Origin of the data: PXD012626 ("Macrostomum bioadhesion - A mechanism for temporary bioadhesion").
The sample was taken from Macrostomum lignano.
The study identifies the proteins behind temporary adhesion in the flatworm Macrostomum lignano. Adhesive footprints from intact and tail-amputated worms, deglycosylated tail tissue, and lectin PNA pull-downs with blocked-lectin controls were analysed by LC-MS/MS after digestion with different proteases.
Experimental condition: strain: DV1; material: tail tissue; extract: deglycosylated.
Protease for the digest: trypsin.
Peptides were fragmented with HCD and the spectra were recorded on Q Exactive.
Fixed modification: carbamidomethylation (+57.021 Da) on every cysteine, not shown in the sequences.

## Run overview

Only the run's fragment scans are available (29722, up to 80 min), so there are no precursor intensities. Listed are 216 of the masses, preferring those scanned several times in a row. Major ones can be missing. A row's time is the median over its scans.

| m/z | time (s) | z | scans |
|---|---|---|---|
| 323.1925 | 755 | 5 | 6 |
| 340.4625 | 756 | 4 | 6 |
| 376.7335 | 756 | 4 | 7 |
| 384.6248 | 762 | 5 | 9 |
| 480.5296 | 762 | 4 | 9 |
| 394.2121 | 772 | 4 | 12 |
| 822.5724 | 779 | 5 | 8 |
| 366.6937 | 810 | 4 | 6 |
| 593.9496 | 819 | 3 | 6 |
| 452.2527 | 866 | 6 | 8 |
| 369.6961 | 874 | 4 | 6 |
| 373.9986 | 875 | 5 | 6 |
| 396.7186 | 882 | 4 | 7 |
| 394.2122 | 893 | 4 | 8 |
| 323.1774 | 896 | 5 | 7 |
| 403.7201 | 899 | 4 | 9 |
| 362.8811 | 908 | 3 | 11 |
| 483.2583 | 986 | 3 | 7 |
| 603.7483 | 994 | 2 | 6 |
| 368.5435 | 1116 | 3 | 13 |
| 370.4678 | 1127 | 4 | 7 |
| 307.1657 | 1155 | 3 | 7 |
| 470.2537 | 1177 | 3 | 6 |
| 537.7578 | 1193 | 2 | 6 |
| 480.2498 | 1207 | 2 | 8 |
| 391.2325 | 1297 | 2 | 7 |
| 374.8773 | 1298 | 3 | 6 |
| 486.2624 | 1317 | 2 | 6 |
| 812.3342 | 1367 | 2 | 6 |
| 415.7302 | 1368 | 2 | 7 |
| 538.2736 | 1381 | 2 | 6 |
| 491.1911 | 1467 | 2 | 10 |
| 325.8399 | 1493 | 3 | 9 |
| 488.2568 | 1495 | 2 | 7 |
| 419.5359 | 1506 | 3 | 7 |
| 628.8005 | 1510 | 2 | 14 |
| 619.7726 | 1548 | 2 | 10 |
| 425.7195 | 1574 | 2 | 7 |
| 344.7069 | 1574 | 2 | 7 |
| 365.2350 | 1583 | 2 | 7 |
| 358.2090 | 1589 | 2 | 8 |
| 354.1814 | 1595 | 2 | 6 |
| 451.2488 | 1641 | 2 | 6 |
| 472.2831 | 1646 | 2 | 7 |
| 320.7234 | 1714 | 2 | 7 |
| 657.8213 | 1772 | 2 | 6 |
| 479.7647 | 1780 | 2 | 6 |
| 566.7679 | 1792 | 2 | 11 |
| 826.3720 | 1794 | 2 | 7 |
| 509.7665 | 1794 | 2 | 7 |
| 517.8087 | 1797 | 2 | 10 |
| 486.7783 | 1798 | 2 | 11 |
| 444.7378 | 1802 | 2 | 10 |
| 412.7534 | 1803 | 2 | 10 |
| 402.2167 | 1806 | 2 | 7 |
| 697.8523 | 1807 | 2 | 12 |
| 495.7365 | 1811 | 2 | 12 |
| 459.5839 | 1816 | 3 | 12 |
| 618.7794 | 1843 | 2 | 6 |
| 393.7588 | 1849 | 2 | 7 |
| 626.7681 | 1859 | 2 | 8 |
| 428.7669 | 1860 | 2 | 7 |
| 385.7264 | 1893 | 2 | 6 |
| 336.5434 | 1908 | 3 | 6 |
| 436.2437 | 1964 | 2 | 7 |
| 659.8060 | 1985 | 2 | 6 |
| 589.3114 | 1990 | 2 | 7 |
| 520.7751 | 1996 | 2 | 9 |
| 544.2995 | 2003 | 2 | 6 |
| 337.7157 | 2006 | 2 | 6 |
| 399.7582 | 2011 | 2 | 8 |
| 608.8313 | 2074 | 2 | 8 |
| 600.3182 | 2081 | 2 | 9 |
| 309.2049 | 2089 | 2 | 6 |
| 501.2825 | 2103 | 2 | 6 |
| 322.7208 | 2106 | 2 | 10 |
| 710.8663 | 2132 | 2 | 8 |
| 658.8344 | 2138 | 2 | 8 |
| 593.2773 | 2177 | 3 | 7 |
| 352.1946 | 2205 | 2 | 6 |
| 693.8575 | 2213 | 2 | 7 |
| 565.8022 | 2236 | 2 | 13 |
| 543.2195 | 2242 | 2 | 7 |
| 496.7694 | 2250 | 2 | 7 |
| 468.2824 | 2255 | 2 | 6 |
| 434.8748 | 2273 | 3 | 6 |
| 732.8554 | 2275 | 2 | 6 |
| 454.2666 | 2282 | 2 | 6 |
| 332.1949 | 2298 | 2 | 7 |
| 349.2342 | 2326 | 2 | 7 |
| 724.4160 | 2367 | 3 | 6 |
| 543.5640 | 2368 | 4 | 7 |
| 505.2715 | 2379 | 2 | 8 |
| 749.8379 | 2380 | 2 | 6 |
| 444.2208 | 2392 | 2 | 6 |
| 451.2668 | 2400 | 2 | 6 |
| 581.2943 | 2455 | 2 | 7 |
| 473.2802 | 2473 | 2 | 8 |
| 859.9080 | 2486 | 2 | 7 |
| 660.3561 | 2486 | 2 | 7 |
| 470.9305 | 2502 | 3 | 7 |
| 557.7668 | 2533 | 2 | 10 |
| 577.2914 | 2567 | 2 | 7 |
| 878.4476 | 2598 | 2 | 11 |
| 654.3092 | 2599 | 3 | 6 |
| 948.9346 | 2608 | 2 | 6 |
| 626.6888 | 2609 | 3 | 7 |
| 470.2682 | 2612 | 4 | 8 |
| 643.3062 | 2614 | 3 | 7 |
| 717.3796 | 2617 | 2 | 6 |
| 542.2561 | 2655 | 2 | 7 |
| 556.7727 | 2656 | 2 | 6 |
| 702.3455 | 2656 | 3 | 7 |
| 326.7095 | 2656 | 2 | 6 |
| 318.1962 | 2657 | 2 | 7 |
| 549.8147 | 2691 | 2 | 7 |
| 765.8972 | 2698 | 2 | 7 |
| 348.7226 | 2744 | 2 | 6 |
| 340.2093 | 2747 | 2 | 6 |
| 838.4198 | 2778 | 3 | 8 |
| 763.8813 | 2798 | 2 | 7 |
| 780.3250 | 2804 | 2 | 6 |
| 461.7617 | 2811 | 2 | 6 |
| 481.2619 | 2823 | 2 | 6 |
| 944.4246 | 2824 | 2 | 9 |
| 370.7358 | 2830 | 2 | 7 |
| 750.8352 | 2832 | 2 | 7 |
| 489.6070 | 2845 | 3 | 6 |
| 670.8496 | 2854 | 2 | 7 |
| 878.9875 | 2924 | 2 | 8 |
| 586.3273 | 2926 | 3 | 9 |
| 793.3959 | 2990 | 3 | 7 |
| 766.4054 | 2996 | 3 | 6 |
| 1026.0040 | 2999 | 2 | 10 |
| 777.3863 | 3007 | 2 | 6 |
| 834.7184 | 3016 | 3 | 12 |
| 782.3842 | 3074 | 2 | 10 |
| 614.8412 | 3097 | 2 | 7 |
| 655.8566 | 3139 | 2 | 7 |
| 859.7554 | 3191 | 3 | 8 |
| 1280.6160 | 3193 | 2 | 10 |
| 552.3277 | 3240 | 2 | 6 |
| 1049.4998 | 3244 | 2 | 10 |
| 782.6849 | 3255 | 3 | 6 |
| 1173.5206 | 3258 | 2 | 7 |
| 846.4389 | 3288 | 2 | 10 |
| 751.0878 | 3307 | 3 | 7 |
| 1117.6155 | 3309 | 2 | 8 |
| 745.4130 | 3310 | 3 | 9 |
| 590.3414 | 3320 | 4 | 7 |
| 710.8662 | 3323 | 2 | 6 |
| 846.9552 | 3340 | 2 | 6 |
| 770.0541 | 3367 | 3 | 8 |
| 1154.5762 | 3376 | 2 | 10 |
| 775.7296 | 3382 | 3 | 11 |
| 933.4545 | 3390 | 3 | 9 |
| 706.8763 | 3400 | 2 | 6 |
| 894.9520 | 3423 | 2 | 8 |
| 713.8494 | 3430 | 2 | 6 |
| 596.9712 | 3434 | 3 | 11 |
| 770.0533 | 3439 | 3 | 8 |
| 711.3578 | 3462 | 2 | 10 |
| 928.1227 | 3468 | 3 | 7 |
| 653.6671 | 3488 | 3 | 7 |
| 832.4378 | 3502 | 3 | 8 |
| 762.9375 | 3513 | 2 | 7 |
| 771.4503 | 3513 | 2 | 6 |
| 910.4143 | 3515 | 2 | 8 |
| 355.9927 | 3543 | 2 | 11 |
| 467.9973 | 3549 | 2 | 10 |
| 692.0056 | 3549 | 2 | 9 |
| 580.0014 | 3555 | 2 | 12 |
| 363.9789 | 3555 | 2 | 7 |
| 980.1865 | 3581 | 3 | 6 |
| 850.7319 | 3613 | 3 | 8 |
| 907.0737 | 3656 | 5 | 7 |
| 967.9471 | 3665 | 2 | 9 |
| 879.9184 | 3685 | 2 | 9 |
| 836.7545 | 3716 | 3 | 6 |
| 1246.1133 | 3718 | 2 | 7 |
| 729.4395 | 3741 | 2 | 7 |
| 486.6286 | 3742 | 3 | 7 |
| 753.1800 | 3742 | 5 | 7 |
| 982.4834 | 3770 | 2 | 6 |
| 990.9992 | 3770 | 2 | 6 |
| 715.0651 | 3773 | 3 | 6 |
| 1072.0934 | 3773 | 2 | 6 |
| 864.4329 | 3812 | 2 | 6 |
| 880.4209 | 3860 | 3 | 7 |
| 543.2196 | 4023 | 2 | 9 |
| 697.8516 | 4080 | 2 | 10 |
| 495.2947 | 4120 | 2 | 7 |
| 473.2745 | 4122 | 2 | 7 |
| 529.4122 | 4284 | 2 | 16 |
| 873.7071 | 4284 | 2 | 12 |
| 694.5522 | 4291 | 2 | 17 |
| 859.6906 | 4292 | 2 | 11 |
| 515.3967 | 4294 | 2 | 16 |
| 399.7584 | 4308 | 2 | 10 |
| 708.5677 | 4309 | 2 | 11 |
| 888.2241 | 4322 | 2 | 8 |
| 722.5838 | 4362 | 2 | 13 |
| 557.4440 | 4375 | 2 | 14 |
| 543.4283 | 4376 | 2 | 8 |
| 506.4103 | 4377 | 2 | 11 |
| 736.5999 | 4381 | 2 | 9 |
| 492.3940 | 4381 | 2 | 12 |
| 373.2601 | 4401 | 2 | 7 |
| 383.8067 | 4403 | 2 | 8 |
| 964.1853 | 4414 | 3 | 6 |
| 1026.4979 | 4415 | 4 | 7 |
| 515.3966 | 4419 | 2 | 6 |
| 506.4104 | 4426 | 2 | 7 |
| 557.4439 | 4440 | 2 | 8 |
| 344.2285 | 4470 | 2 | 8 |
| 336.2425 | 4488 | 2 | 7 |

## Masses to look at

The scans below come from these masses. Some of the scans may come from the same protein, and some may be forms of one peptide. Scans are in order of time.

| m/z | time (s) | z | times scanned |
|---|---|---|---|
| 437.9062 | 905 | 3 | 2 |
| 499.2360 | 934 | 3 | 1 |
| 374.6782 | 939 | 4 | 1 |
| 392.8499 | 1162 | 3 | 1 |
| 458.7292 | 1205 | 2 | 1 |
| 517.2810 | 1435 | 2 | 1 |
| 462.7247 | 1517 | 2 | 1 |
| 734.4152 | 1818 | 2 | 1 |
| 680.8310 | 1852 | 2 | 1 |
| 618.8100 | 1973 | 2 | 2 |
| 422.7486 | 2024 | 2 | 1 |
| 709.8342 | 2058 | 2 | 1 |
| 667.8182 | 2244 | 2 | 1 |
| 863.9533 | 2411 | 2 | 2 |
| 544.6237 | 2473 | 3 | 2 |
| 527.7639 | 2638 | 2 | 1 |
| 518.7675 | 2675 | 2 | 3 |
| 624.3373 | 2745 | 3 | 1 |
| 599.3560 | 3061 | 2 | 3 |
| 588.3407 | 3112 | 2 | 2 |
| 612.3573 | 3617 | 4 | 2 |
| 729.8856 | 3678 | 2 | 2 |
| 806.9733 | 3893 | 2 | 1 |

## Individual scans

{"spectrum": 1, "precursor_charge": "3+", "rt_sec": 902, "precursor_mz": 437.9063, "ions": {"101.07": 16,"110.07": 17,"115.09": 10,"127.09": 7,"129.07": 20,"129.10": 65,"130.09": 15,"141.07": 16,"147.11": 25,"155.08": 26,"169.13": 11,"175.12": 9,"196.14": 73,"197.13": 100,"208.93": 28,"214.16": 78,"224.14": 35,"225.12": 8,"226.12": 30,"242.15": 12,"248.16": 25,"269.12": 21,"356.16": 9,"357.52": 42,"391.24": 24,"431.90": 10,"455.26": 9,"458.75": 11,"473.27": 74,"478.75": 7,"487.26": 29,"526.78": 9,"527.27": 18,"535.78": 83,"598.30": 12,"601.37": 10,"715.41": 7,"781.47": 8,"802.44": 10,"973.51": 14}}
Leading candidate: QLPGNSNKPQTK 0.99
Matched peaks:
535.78 → y10^2
214.16 → a2
473.27 → y4
129.10 → y1-18
357.52 → y10^3
224.14 → b2-18
226.12 → PQ internal
487.26 → y9^2
155.08 → PG internal
147.11 → y1
248.16 → y2
269.12 → PGN internal
527.27 → y10-17^2
101.07 → a1
130.09 → y1-17
973.51 → y9
598.30 → PGNSNK internal
242.15 → b2
458.75 → y8^2
431.90 → p-18^3
601.37 → y5
802.44 → y7
526.78 → y10-18^2
455.26 → y4-18
356.16 → PGNS internal
225.12 → b2-17
715.41 → y6
478.75 → y9-17^2
127.09 → PG-28 internal

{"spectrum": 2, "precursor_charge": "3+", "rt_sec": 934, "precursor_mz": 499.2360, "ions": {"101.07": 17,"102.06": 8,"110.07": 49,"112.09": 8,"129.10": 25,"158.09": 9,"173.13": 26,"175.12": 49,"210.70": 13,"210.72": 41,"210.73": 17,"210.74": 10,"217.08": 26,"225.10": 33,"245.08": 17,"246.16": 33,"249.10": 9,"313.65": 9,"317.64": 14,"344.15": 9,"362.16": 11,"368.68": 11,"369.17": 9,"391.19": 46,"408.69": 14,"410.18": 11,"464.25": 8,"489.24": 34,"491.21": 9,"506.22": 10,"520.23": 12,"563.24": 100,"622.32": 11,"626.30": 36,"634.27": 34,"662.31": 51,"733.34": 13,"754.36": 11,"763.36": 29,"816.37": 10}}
Leading candidate: SHHSANVTVGDSER 0.99
Matched peaks:
563.24 → y5
662.31 → y6
110.07 → Imm-H
175.12 → y1
391.19 → y3
634.27 → b6
225.10 → b2
763.36 → y7
217.08 → SE internal
408.69 → b8-18^2
317.64 → b6^2
733.34 → b7
520.23 → b5
362.16 → b3
410.18 → HSAN internal
506.22 → y4
816.37 → b8-18
158.09 → y1-17
344.15 → b3-18
102.06 → Imm-E
112.09 → Imm-R-17

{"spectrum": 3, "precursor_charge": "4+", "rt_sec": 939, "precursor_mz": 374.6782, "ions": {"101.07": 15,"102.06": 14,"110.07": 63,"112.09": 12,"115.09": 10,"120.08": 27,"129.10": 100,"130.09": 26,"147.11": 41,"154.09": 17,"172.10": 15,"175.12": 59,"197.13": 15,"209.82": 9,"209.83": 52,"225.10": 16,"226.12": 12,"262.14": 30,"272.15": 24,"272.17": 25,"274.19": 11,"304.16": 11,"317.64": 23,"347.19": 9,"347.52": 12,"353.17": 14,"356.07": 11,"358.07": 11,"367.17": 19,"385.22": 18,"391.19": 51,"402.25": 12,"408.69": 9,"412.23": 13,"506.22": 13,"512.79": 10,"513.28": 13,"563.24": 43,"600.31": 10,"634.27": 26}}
The same neutral mass as scan 2, at another charge and at about the same time. Shared peaks include scan 2's b2, b6, b6^2, y1, y3, y4 and y5.
Leading candidate: SHHSANVTVGDSER 0.99
Matched peaks:
110.07 → Imm-H
175.12 → y1
391.19 → y3
563.24 → y5
634.27 → b6
317.64 → b6^2
367.17 → b7^2
225.10 → b2
102.06 → Imm-E
506.22 → y4
112.09 → Imm-R-17
304.16 → y2
408.69 → b8-18^2

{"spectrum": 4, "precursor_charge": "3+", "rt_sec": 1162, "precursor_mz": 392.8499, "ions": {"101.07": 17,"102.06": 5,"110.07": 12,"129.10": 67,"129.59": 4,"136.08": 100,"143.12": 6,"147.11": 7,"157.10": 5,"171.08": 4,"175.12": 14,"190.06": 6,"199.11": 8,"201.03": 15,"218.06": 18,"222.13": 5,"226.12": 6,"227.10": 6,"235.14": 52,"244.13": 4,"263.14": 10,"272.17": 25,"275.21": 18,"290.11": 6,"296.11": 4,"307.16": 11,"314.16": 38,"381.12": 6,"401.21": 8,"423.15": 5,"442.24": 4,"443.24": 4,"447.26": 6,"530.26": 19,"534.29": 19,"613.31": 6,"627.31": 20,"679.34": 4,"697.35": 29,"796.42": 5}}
Leading candidate: GCYVYSGDKK 0.99
Matched peaks:
136.08 → Imm-Y
129.10 → y1-18
697.35 → y6
534.29 → y5
218.06 → b2
275.21 → y2
147.11 → y1
190.06 → a2
447.26 → y4
381.12 → b3
796.42 → y7
679.34 → y6-18
129.59 → y2-17^2

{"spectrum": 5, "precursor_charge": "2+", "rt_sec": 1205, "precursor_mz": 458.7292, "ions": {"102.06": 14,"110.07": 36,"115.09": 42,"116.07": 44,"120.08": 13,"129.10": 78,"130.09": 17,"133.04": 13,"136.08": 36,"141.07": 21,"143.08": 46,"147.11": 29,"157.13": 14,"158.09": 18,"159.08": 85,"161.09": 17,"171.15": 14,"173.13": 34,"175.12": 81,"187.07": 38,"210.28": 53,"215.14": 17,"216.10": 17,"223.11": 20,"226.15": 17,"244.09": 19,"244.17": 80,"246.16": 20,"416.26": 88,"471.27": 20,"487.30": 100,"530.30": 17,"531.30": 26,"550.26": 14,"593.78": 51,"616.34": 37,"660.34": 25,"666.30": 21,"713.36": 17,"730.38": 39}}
Leading candidate: DANEAGLAR 0.99
Matched peaks:
487.30 → y5
416.26 → y4
159.08 → a2
175.12 → y1
730.38 → y7
187.07 → b2
616.34 → y6
246.16 → y2
158.09 → y1-17
713.36 → y7-17
102.06 → Imm-E

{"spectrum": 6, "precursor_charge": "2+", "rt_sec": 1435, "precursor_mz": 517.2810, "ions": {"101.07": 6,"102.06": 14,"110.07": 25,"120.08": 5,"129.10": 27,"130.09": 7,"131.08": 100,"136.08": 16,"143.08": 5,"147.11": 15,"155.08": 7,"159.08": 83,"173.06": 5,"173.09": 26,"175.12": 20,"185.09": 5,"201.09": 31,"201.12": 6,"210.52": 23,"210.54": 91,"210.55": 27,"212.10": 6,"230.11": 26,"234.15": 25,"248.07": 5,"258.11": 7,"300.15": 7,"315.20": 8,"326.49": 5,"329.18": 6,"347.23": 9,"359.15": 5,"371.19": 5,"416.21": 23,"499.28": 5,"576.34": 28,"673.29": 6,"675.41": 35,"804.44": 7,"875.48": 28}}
Leading candidate: SAAEVTQLSK 0.99
Matched peaks:
131.08 → a2
159.08 → b2
675.41 → y6
201.09 → AE internal
875.48 → y8
576.34 → y5
129.10 → y1-18
230.11 → b3
173.09 → AE-28 internal
234.15 → y2
147.11 → y1
102.06 → Imm-E
347.23 → y3
130.09 → y1-17
300.15 → AEV internal
804.44 → y7
201.12 → VT internal
212.10 → b3-18
329.18 → VTQ internal
101.07 → Imm-Q
359.15 → b4
143.08 → AA internal
371.19 → AAEV internal

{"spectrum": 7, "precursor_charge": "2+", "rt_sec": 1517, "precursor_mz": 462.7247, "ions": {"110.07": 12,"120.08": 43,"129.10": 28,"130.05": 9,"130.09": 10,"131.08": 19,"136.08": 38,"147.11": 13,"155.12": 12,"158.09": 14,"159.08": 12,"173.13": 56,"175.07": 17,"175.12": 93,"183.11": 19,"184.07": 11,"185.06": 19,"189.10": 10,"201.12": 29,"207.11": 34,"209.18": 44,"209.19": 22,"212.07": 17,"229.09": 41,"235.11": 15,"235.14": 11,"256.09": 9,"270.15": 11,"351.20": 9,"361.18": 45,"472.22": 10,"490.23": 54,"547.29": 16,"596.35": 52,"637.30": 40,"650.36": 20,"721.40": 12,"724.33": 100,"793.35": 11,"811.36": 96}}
Leading candidate: LSSFEADR 0.99
Matched peaks:
724.33 → y6
811.36 → y7
175.12 → y1
173.13 → a2
490.23 → y4
361.18 → y3
120.08 → Imm-F
637.30 → y5
207.11 → SF-28 internal
201.12 → b2
183.11 → b2-18
175.07 → SS internal
235.11 → SF internal
158.09 → y1-17
270.15 → b3-18
793.35 → y7-18
472.22 → y4-18

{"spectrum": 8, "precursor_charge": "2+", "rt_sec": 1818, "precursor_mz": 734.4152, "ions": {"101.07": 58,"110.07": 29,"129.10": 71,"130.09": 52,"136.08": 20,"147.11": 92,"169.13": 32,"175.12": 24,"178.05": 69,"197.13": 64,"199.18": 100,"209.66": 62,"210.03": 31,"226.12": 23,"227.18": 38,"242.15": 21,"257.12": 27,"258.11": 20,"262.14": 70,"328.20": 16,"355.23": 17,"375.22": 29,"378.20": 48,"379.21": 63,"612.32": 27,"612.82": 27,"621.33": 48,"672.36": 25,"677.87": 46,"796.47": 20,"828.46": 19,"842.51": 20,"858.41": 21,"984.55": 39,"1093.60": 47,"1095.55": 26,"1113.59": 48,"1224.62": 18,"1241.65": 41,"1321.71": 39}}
Leading candidate: LLQEGVRPAELDK 0.99
Matched peaks:
199.18 → a2
147.11 → y1
129.10 → y1-18
262.14 → y2
101.07 → Imm-Q
130.09 → y1-17
1113.59 → y10
621.33 → y11^2
1093.60 → b10
677.87 → y12^2
1241.65 → y11
984.55 → y9
1321.71 → b12
227.18 → b2
375.22 → y3
612.82 → y11-17^2
612.32 → y11-18^2
672.36 → y6
242.15 → LQ internal
796.47 → b7
258.11 → QE internal
828.46 → y7
1224.62 → y11-17
355.23 → b3

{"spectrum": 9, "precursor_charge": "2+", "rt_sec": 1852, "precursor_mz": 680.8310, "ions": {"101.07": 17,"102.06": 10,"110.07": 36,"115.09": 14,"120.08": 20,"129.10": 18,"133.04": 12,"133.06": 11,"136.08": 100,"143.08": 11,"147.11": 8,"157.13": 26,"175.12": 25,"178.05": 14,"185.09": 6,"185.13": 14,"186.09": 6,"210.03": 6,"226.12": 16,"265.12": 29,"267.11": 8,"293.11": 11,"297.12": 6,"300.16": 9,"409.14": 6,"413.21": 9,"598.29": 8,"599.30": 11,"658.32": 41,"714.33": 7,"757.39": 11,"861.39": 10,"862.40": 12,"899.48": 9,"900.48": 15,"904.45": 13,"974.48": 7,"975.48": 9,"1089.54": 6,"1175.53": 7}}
Leading candidate: AAEGQFVPEAADR 0.95
Matched peaks:
658.32 → y6
175.12 → y1
120.08 → Imm-F
101.07 → Imm-Q
115.09 → a2
904.45 → y8
143.08 → b2
757.39 → y7
102.06 → Imm-E
1089.54 → y10

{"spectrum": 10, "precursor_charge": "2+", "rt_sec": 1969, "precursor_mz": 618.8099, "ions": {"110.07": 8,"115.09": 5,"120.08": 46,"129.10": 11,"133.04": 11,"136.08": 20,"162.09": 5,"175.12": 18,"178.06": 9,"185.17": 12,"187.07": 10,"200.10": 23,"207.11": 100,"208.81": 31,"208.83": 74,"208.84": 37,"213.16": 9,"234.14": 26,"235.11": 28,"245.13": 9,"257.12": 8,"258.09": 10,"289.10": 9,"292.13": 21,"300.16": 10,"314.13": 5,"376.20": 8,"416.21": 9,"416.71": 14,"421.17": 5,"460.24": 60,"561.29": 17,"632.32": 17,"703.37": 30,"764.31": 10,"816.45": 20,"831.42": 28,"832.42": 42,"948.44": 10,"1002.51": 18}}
Leading candidate: SFGELAATPESK 0.99
Matched peaks:
207.11 → a2
460.24 → y4
120.08 → Imm-F
703.37 → y7
235.11 → b2
234.14 → y2
292.13 → b3
816.45 → y8
1002.51 → y10
632.32 → y6
561.29 → y5
129.10 → y1-18
300.16 → GEL internal
187.07 → GE internal
421.17 → b4
314.13 → PES internal

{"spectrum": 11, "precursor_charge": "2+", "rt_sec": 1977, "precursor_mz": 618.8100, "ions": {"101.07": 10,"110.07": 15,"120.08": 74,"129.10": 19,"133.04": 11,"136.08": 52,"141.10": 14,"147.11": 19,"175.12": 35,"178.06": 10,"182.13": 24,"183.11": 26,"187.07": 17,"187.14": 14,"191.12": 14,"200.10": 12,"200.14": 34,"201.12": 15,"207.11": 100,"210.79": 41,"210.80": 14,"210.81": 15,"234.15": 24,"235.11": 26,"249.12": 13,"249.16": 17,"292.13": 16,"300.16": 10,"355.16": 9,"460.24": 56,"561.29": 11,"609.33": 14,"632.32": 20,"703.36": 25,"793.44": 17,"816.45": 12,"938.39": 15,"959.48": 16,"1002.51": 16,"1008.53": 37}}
The same precursor as scan 10 and at about the same time. The peaks in common include that scan's b3, y2, y4, y5, y6, y7, y8 and y10.
Leading candidate: SFGELAATPESK 0.99
Matched peaks:
207.11 → a2
120.08 → Imm-F
460.24 → y4
235.11 → b2
703.36 → y7
234.15 → y2
632.32 → y6
129.10 → y1-18
147.11 → y1
187.07 → GE internal
1002.51 → y10
292.13 → b3
816.45 → y8
561.29 → y5
300.16 → GEL internal

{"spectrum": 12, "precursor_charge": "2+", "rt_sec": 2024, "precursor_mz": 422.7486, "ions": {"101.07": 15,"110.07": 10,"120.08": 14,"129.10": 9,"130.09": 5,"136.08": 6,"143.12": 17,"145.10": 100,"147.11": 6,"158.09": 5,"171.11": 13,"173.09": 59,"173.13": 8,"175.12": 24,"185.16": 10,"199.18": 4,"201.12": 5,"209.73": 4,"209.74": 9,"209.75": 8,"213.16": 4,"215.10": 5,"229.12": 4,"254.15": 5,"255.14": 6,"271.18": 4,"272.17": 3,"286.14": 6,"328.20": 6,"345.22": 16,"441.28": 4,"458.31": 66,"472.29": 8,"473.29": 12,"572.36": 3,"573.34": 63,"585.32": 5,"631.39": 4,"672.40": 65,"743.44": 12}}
Leading candidate: TAVDLGLR 0.99
Matched peaks:
145.10 → a2
458.31 → y4
672.40 → y6
573.34 → y5
173.09 → b2
175.12 → y1
143.12 → AV-28 internal
345.22 → y3
171.11 → AV internal
743.44 → y7
328.20 → y3-17
286.14 → AVD internal
215.10 → VD internal
158.09 → y1-17
254.15 → b3-18
201.12 → DL-28 internal
441.28 → y4-17
271.18 → y2-17
229.12 → DL internal

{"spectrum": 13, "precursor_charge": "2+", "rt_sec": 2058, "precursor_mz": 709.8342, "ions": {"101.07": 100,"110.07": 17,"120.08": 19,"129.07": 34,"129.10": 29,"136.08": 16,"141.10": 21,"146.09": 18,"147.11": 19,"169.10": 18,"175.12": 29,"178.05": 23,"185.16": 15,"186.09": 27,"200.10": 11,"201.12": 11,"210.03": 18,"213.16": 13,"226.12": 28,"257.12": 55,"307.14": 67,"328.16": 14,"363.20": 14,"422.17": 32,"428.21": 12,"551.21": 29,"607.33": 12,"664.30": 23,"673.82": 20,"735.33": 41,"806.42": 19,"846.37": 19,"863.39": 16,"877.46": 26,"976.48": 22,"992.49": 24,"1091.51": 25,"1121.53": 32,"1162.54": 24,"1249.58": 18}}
Leading candidate: AGQADLQALEDCK 0.99
Matched peaks:
101.07 → a2
307.14 → y2
257.12 → b3
735.33 → y6
129.07 → b2
422.17 → y3
129.10 → y1-18
551.21 → y4
186.09 → GQ internal
1091.51 → y9
1162.54 → y10
664.30 → y5
976.48 → y8
147.11 → y1
846.37 → y7-17
863.39 → y7
328.16 → b4
428.21 → QADL internal
200.10 → QA internal

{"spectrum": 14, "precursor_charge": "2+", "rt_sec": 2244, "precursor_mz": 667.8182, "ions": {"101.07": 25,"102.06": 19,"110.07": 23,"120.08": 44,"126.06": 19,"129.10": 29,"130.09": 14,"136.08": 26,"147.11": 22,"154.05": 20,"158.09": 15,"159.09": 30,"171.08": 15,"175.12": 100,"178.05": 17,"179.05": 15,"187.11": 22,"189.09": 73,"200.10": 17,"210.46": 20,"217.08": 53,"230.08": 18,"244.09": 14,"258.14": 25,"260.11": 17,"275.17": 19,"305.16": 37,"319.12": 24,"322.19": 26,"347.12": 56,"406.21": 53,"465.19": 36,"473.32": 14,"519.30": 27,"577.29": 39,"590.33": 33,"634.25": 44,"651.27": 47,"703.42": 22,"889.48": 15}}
Leading candidate: SENDDALAIMQK 0.99
Matched peaks:
189.09 → a2
217.08 → b2
406.21 → y3
590.33 → y5
129.10 → y1-18
519.30 → y4
258.14 → y2-17
101.07 → Imm-Q
703.42 → y6
147.11 → y1
102.06 → Imm-E
275.17 → y2
889.48 → y8
130.09 → y1-17

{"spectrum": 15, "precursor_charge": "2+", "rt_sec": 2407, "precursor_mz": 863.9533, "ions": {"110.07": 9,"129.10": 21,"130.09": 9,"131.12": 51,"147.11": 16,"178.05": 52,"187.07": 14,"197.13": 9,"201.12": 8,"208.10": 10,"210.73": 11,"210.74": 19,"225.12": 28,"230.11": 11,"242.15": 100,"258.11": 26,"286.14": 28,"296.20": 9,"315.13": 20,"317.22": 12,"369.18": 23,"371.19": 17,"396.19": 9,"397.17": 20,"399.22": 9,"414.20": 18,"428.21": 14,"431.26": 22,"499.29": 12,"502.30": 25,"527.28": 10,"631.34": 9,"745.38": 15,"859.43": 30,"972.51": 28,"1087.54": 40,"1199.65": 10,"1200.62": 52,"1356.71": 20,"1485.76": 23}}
Leading candidate: IQEGVLDINNEANGIK 0.99
Matched peaks:
242.15 → b2
1200.62 → y11
1087.54 → y10
859.43 → y8
286.14 → EGV internal
972.51 → y9
225.12 → b2-17
258.11 → QE internal
502.30 → y5
1485.76 → y14
431.26 → y4
129.10 → y1-18
315.13 → QEG internal
1356.71 → y13
414.20 → QEGV internal
371.19 → b3
147.11 → y1
745.38 → y7
187.07 → EG internal
428.21 → b4
499.29 → a5
317.22 → y3
230.11 → QE-28 internal
527.28 → b5
631.34 → y6
399.22 → EGVL internal
130.09 → y1-17

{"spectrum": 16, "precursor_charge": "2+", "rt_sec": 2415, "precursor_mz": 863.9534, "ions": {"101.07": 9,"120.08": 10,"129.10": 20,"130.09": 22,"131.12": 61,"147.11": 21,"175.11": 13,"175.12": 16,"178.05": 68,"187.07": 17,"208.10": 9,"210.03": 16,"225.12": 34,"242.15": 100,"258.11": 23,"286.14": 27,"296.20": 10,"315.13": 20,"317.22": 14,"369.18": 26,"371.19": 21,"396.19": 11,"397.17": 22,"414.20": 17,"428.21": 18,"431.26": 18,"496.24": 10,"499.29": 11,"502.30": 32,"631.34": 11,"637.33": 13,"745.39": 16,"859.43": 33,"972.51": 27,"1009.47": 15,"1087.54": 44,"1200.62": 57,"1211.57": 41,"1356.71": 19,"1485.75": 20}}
The same precursor as scan 15 and at about the same time. Shared peaks include that scan's y6, y7, y8, y9, y10, y11, y13 and y14.
Leading candidate: IQEGVLDINNEANGIK 0.99
Matched peaks:
242.15 → b2
1200.62 → y11
1087.54 → y10
225.12 → b2-17
859.43 → y8
502.30 → y5
286.14 → EGV internal
972.51 → y9
258.11 → QE internal
130.09 → y1-17
371.19 → b3
147.11 → y1
1485.75 → y14
315.13 → QEG internal
129.10 → y1-18
1356.71 → y13
431.26 → y4
428.21 → b4
187.07 → EG internal
414.20 → QEGV internal
745.39 → y7
317.22 → y3
631.34 → y6
101.07 → Imm-Q

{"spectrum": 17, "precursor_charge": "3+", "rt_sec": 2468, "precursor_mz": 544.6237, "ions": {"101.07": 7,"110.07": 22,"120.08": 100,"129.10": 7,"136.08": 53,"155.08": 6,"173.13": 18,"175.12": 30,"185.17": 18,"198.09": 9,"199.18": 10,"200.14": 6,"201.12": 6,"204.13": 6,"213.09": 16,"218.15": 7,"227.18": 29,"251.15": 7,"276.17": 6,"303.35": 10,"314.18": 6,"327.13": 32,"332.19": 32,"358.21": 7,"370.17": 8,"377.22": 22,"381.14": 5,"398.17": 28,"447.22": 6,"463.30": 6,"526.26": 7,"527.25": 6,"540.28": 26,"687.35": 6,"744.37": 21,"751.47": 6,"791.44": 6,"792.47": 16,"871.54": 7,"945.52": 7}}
Leading candidate: LVIHVGDGPGFYTTR 0.99
Matched peaks:
120.08 → Imm-F
136.08 → Imm-Y
327.13 → GDGP internal
175.12 → y1
540.28 → y4
377.22 → y3
110.07 → Imm-H
744.37 → y6
185.17 → a2
945.52 → b10
251.15 → IH internal
463.30 → b4
791.44 → b8
155.08 → GP internal
687.35 → y5
276.17 → y2

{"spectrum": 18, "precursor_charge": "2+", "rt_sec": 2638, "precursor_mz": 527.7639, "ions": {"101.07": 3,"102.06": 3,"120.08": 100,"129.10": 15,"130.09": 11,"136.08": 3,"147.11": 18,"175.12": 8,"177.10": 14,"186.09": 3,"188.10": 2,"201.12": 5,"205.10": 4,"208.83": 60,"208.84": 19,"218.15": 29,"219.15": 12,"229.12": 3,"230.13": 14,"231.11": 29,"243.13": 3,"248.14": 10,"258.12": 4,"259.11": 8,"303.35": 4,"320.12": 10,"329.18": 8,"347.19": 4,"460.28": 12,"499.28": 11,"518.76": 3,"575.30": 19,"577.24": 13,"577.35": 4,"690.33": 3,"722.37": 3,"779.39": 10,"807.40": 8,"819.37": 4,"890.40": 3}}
Leading candidate: QFGFDLEAK 0.99
Matched peaks:
120.08 → Imm-F
218.15 → y2
575.30 → y5
147.11 → y1
129.10 → y1-18
177.10 → FG-28 internal
577.24 → b5-18
460.28 → y4
130.09 → y1-17
320.12 → GFD internal
779.39 → y7
248.14 → a2
329.18 → y3-18
259.11 → b2-17
201.12 → y2-17
819.37 → b7-18
205.10 → FG internal
258.12 → b2-18
347.19 → y3
690.33 → b6-18
229.12 → DL internal
518.76 → p-18^2
722.37 → y6
243.13 → LE internal
102.06 → Imm-E
890.40 → b8-18
101.07 → a1

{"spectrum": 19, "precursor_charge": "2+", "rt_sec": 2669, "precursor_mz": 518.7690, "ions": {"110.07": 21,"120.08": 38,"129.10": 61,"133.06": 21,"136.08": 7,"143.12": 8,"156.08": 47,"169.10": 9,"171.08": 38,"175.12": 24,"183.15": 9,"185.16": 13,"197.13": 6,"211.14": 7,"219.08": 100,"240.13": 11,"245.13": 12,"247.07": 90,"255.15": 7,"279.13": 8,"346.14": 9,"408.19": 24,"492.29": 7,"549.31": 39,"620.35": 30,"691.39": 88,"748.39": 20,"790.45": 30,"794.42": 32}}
Leading candidate: DMVAAGFLGR 0.99
Matched peaks:
219.08 → a2
247.07 → b2
691.39 → y7
549.31 → y5
120.08 → Imm-F
790.45 → y8
620.35 → y6
175.12 → y1
346.14 → b3
492.29 → y4

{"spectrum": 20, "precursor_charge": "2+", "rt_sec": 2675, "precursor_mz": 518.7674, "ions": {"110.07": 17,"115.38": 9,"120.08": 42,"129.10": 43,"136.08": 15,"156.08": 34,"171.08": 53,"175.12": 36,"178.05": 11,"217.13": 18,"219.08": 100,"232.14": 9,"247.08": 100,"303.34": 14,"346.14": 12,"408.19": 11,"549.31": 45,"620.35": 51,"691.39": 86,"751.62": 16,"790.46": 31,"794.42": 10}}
Same precursor as scan 19 and at about the same time. Recurring here: that scan's b2, b3, y1, y5, y6, y7 and y8.
Leading candidate: DMVAAGFLGR 0.99
Matched peaks:
219.08 → a2
247.08 → b2
691.39 → y7
620.35 → y6
549.31 → y5
120.08 → Imm-F
175.12 → y1
790.46 → y8
346.14 → b3
232.14 → y2

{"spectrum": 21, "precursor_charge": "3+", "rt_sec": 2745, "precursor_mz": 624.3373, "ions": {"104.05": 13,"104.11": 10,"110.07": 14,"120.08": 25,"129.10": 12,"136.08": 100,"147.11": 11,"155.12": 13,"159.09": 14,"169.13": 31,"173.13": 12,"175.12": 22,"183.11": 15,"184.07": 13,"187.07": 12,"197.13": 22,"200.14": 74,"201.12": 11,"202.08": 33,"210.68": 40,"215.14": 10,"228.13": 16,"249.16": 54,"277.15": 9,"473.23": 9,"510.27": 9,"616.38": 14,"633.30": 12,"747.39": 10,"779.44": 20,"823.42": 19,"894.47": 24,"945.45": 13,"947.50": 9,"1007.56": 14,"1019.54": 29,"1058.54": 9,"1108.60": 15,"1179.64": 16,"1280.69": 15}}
Leading candidate: LYSNLTATLDYAELKR 0.99
Matched peaks:
136.08 → Imm-Y
200.14 → y3-17^2
249.16 → a2
202.08 → SN internal
894.47 → y7
175.12 → y1
197.13 → LT-18 internal
779.44 → y6
228.13 → NL internal
1179.64 → y10
1280.69 → y11
1108.60 → y9
1007.56 → y8
616.38 → y5
184.07 → SN-18 internal
215.14 → LT internal
277.15 → b2

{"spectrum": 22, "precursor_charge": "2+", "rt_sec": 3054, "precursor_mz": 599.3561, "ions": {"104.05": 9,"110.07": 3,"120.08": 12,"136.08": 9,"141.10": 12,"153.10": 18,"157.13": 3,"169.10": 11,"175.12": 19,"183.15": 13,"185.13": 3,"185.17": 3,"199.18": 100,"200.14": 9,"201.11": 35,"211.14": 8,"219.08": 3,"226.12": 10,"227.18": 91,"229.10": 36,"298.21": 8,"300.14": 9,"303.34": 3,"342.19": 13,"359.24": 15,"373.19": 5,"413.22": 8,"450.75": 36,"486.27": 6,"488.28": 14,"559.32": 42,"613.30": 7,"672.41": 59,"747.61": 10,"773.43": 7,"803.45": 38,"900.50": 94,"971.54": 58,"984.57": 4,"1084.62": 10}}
Leading candidate: ILAPMLAEAIR 0.99
Matched peaks:
199.18 → a2
900.50 → y8
227.18 → b2
672.41 → y6
971.54 → y9
559.32 → y5
803.45 → y7
229.10 → PM internal
450.75 → y8^2
201.11 → PM-28 internal
175.12 → y1
359.24 → y3
488.28 → y4
342.19 → PML internal
141.10 → AP-28 internal
169.10 → AP internal
1084.62 → y10
104.05 → Imm-M
300.14 → APM internal
298.21 → b3
413.22 → LAPM internal
613.30 → PMLAEA internal
486.27 → y9^2
157.13 → LA-28 internal
185.13 → LA internal

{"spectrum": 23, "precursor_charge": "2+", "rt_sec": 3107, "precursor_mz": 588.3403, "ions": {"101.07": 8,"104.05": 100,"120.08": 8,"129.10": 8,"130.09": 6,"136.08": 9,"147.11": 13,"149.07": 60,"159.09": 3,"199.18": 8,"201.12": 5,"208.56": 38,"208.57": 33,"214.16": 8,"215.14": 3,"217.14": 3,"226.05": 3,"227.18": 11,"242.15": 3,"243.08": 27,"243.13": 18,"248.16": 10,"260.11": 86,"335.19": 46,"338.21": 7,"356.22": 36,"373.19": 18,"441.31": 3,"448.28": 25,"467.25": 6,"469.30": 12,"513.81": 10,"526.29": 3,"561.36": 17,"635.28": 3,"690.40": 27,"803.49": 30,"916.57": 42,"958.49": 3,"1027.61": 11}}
Leading candidate: MQLLEIISTK 0.99
Matched peaks:
104.05 → Imm-M
260.11 → b2
335.19 → y3
916.57 → y8
356.22 → LLE internal
803.49 → y7
243.08 → b2-17
690.40 → y6
448.28 → y4
243.13 → LE internal
373.19 → b3
561.36 → y5
147.11 → y1
469.30 → LLEI internal
1027.61 → y9-17
227.18 → LL internal
248.16 → y2
513.81 → y9-18^2
129.10 → y1-18
199.18 → LL-28 internal
101.07 → Imm-Q
214.16 → QL-28 internal
338.21 → LLE-18 internal
130.09 → y1-17
201.12 → IS internal
215.14 → LE-28 internal
242.15 → QL internal

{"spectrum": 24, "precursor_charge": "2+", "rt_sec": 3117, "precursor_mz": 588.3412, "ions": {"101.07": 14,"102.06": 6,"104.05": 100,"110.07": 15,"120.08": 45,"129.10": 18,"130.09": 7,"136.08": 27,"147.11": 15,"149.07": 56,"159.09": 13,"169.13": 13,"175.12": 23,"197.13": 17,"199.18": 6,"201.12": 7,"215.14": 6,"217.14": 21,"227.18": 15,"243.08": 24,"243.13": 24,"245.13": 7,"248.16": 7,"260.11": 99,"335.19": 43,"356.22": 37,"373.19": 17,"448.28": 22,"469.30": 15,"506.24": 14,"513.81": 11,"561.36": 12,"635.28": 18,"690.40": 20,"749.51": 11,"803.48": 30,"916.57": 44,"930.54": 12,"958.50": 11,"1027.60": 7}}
The same precursor as scan 23 and at about the same time. Shared peaks include scan 23's y1, y2, y3, y4, y5, y6, y7 and y8.
Leading candidate: MQLLEIISTK 0.99
Matched peaks:
104.05 → Imm-M
260.11 → b2
916.57 → y8
335.19 → y3
356.22 → LLE internal
803.48 → y7
243.13 → LE internal
243.08 → b2-17
448.28 → y4
690.40 → y6
129.10 → y1-18
373.19 → b3
469.30 → LLEI internal
227.18 → LL internal
147.11 → y1
101.07 → Imm-Q
561.36 → y5
513.81 → y9-18^2
130.09 → y1-17
1027.60 → y9-17
248.16 → y2
201.12 → IS internal
102.06 → Imm-E
215.14 → LE-28 internal
199.18 → LL-28 internal

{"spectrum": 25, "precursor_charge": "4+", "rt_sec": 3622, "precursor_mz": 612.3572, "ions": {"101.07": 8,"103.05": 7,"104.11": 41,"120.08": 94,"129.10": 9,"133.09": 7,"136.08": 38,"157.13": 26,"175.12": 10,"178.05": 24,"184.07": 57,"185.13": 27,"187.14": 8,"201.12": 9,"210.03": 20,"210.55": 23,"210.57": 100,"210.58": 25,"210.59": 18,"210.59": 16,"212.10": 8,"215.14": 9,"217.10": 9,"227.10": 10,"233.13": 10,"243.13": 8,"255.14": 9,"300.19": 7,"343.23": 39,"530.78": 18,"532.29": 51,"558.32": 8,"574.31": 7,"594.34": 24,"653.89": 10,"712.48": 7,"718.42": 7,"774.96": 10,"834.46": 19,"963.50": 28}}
Leading candidate: LAGTAAAQTLLESLSGHLLAGKPVK 0.90
Matched peaks:
343.23 → y3
185.13 → b2
157.13 → a2
774.96 → y15^2
653.89 → y13^2
129.10 → y1-18
101.07 → Imm-Q
718.42 → y14^2
712.48 → y7

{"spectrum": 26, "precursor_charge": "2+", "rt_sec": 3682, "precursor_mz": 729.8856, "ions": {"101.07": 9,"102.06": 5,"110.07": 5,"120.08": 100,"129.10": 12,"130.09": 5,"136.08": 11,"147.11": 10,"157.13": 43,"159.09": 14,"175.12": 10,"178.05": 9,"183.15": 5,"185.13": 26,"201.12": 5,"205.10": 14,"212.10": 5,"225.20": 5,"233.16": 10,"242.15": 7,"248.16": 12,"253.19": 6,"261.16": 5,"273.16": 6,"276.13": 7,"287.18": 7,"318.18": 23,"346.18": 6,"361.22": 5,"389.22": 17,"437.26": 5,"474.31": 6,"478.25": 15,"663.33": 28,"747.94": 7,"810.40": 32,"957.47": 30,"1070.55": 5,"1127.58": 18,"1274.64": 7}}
Leading candidate: ALFGLFFGQTETK 0.99
Matched peaks:
120.08 → Imm-F
157.13 → a2
810.40 → y7
957.47 → y8
663.33 → y6
185.13 → b2
318.18 → LFG internal
1127.58 → y10
389.22 → b4
478.25 → y4
205.10 → FG internal
248.16 → y2
129.10 → y1-18
147.11 → y1
233.16 → LF-28 internal
101.07 → Imm-Q
1274.64 → y11
1070.55 → y9
361.22 → a4
102.06 → Imm-E
130.09 → y1-17
261.16 → LF internal

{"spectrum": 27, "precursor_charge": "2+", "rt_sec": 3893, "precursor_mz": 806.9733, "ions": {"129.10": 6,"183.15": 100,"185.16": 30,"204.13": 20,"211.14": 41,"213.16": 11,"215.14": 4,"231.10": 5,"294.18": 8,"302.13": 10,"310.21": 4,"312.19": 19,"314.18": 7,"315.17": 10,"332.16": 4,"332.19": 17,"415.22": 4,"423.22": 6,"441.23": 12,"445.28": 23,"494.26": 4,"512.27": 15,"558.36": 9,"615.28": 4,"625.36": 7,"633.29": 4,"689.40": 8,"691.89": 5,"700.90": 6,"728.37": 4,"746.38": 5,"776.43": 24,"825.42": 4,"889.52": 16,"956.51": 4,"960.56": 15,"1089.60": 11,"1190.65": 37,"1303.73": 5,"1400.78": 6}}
Leading candidate: LVPITEALSMILQGK 0.99
Matched peaks:
183.15 → PI-28 internal
211.14 → PI internal
1190.65 → y11
185.16 → a2
776.43 → y7
445.28 → y4
204.13 → y2
312.19 → PIT internal
332.19 → y3
889.52 → y8
960.56 → y9
512.27 → PITEA internal
441.23 → PITE internal
213.16 → b2
1089.60 → y10
302.13 → TEA internal
315.17 → y3-17
558.36 → y5
294.18 → PIT-18 internal
689.40 → y6
314.18 → y3-18
625.36 → PITEAL internal
1400.78 → y13
700.90 → y13^2
129.10 → y1-18
691.89 → y13-18^2
231.10 → TE internal
1303.73 → y12
332.16 → LSM internal
215.14 → IT internal
415.22 → ITEA internal
310.21 → b3

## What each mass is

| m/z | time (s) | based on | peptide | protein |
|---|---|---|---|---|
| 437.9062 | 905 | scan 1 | QLPGNSNKPQTK | Nucleolin (A0A1I8GPG4) |
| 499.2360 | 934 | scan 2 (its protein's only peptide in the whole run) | SHHSANVTVGDSER | ethanolamine-phosphate cytidylyltransferase (A0A267GA91) (rests on one peptide) |
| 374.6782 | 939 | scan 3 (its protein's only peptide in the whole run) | SHHSANVTVGDSER | ethanolamine-phosphate cytidylyltransferase (A0A267GA91) (rests on one peptide) |
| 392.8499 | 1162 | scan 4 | GCYVYSGDKK | Trifunctional enzyme subunit alpha, mitochondrial (A0A1I8JDX9) |
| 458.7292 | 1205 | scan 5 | DANEAGLAR | Trifunctional enzyme subunit alpha, mitochondrial (A0A1I8JDX9) |
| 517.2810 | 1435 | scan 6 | SAAEVTQLSK | Trifunctional enzyme subunit alpha, mitochondrial (A0A1I8JDX9) |
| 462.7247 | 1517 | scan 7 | LSSFEADR | Trifunctional enzyme subunit alpha, mitochondrial (A0A1I8JDX9) |
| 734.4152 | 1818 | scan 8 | LLQEGVRPAELDK | Trifunctional enzyme subunit alpha, mitochondrial (A0A1I8JDX9) |
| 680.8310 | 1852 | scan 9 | AAEGQFVPEAADR | Nucleolin (A0A1I8GPG4) |
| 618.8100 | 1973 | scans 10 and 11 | SFGELAATPESK | Trifunctional enzyme subunit alpha, mitochondrial (A0A1I8JDX9) |
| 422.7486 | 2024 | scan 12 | TAVDLGLR | Trifunctional enzyme subunit alpha, mitochondrial (A0A1I8JDX9) |
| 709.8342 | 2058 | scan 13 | AGQADLQALEDCK | Trifunctional enzyme subunit alpha, mitochondrial (A0A1I8JDX9) |
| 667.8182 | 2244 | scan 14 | SENDDALAIMQK | Trifunctional enzyme subunit alpha, mitochondrial (A0A1I8JDX9) |
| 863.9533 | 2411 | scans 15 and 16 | IQEGVLDINNEANGIK | Uncharacterized protein (A0A267EII7) |
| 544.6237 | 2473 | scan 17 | LVIHVGDGPGFYTTR | Trifunctional enzyme subunit alpha, mitochondrial (A0A1I8JDX9) |
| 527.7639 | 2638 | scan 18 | QFGFDLEAK | Trifunctional enzyme subunit alpha, mitochondrial (A0A1I8JDX9) |
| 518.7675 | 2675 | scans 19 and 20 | DMVAAGFLGR | Trifunctional enzyme subunit alpha, mitochondrial (A0A1I8JDX9) |
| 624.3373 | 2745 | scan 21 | LYSNLTATLDYAELKR | Trifunctional enzyme subunit alpha, mitochondrial (A0A1I8JDX9) |
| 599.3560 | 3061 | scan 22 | ILAPMLAEAIR | Trifunctional enzyme subunit alpha, mitochondrial (A0A1I8JDX9) |
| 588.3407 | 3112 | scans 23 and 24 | MQLLEIISTK | Trifunctional enzyme subunit alpha, mitochondrial (A0A1I8JDX9) |
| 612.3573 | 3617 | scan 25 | LAGTAAAQTLLESLSGHLLAGKPVK | Nucleolin (A0A1I8GPG4) |
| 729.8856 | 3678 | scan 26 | ALFGLFFGQTETK | Trifunctional enzyme subunit alpha, mitochondrial (A0A1I8JDX9) |
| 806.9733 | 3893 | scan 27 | LVPITEALSMILQGK | Trifunctional enzyme subunit alpha, mitochondrial (A0A1I8JDX9) |

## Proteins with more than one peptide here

- Scans 1, 9 and 25: 3 peptides of Nucleolin (A0A1I8GPG4). These scans cover residues 259-283, 409-420 and 919-931 of its 961 residues.
- Scans 4, 5, 6, 7, 8, 10, 11, 12, 13, 14, 17, 18, 19, 20, 21, 22, 23, 24, 26 and 27: 17 peptides of Trifunctional enzyme subunit alpha, mitochondrial (A0A1I8JDX9). These scans cover residues 116-138, 195-209, 325-358, 399-407, 425-448, 514-523, 532-539, 544-582, 630-639, 644-653 and 659-670 of its 774 residues.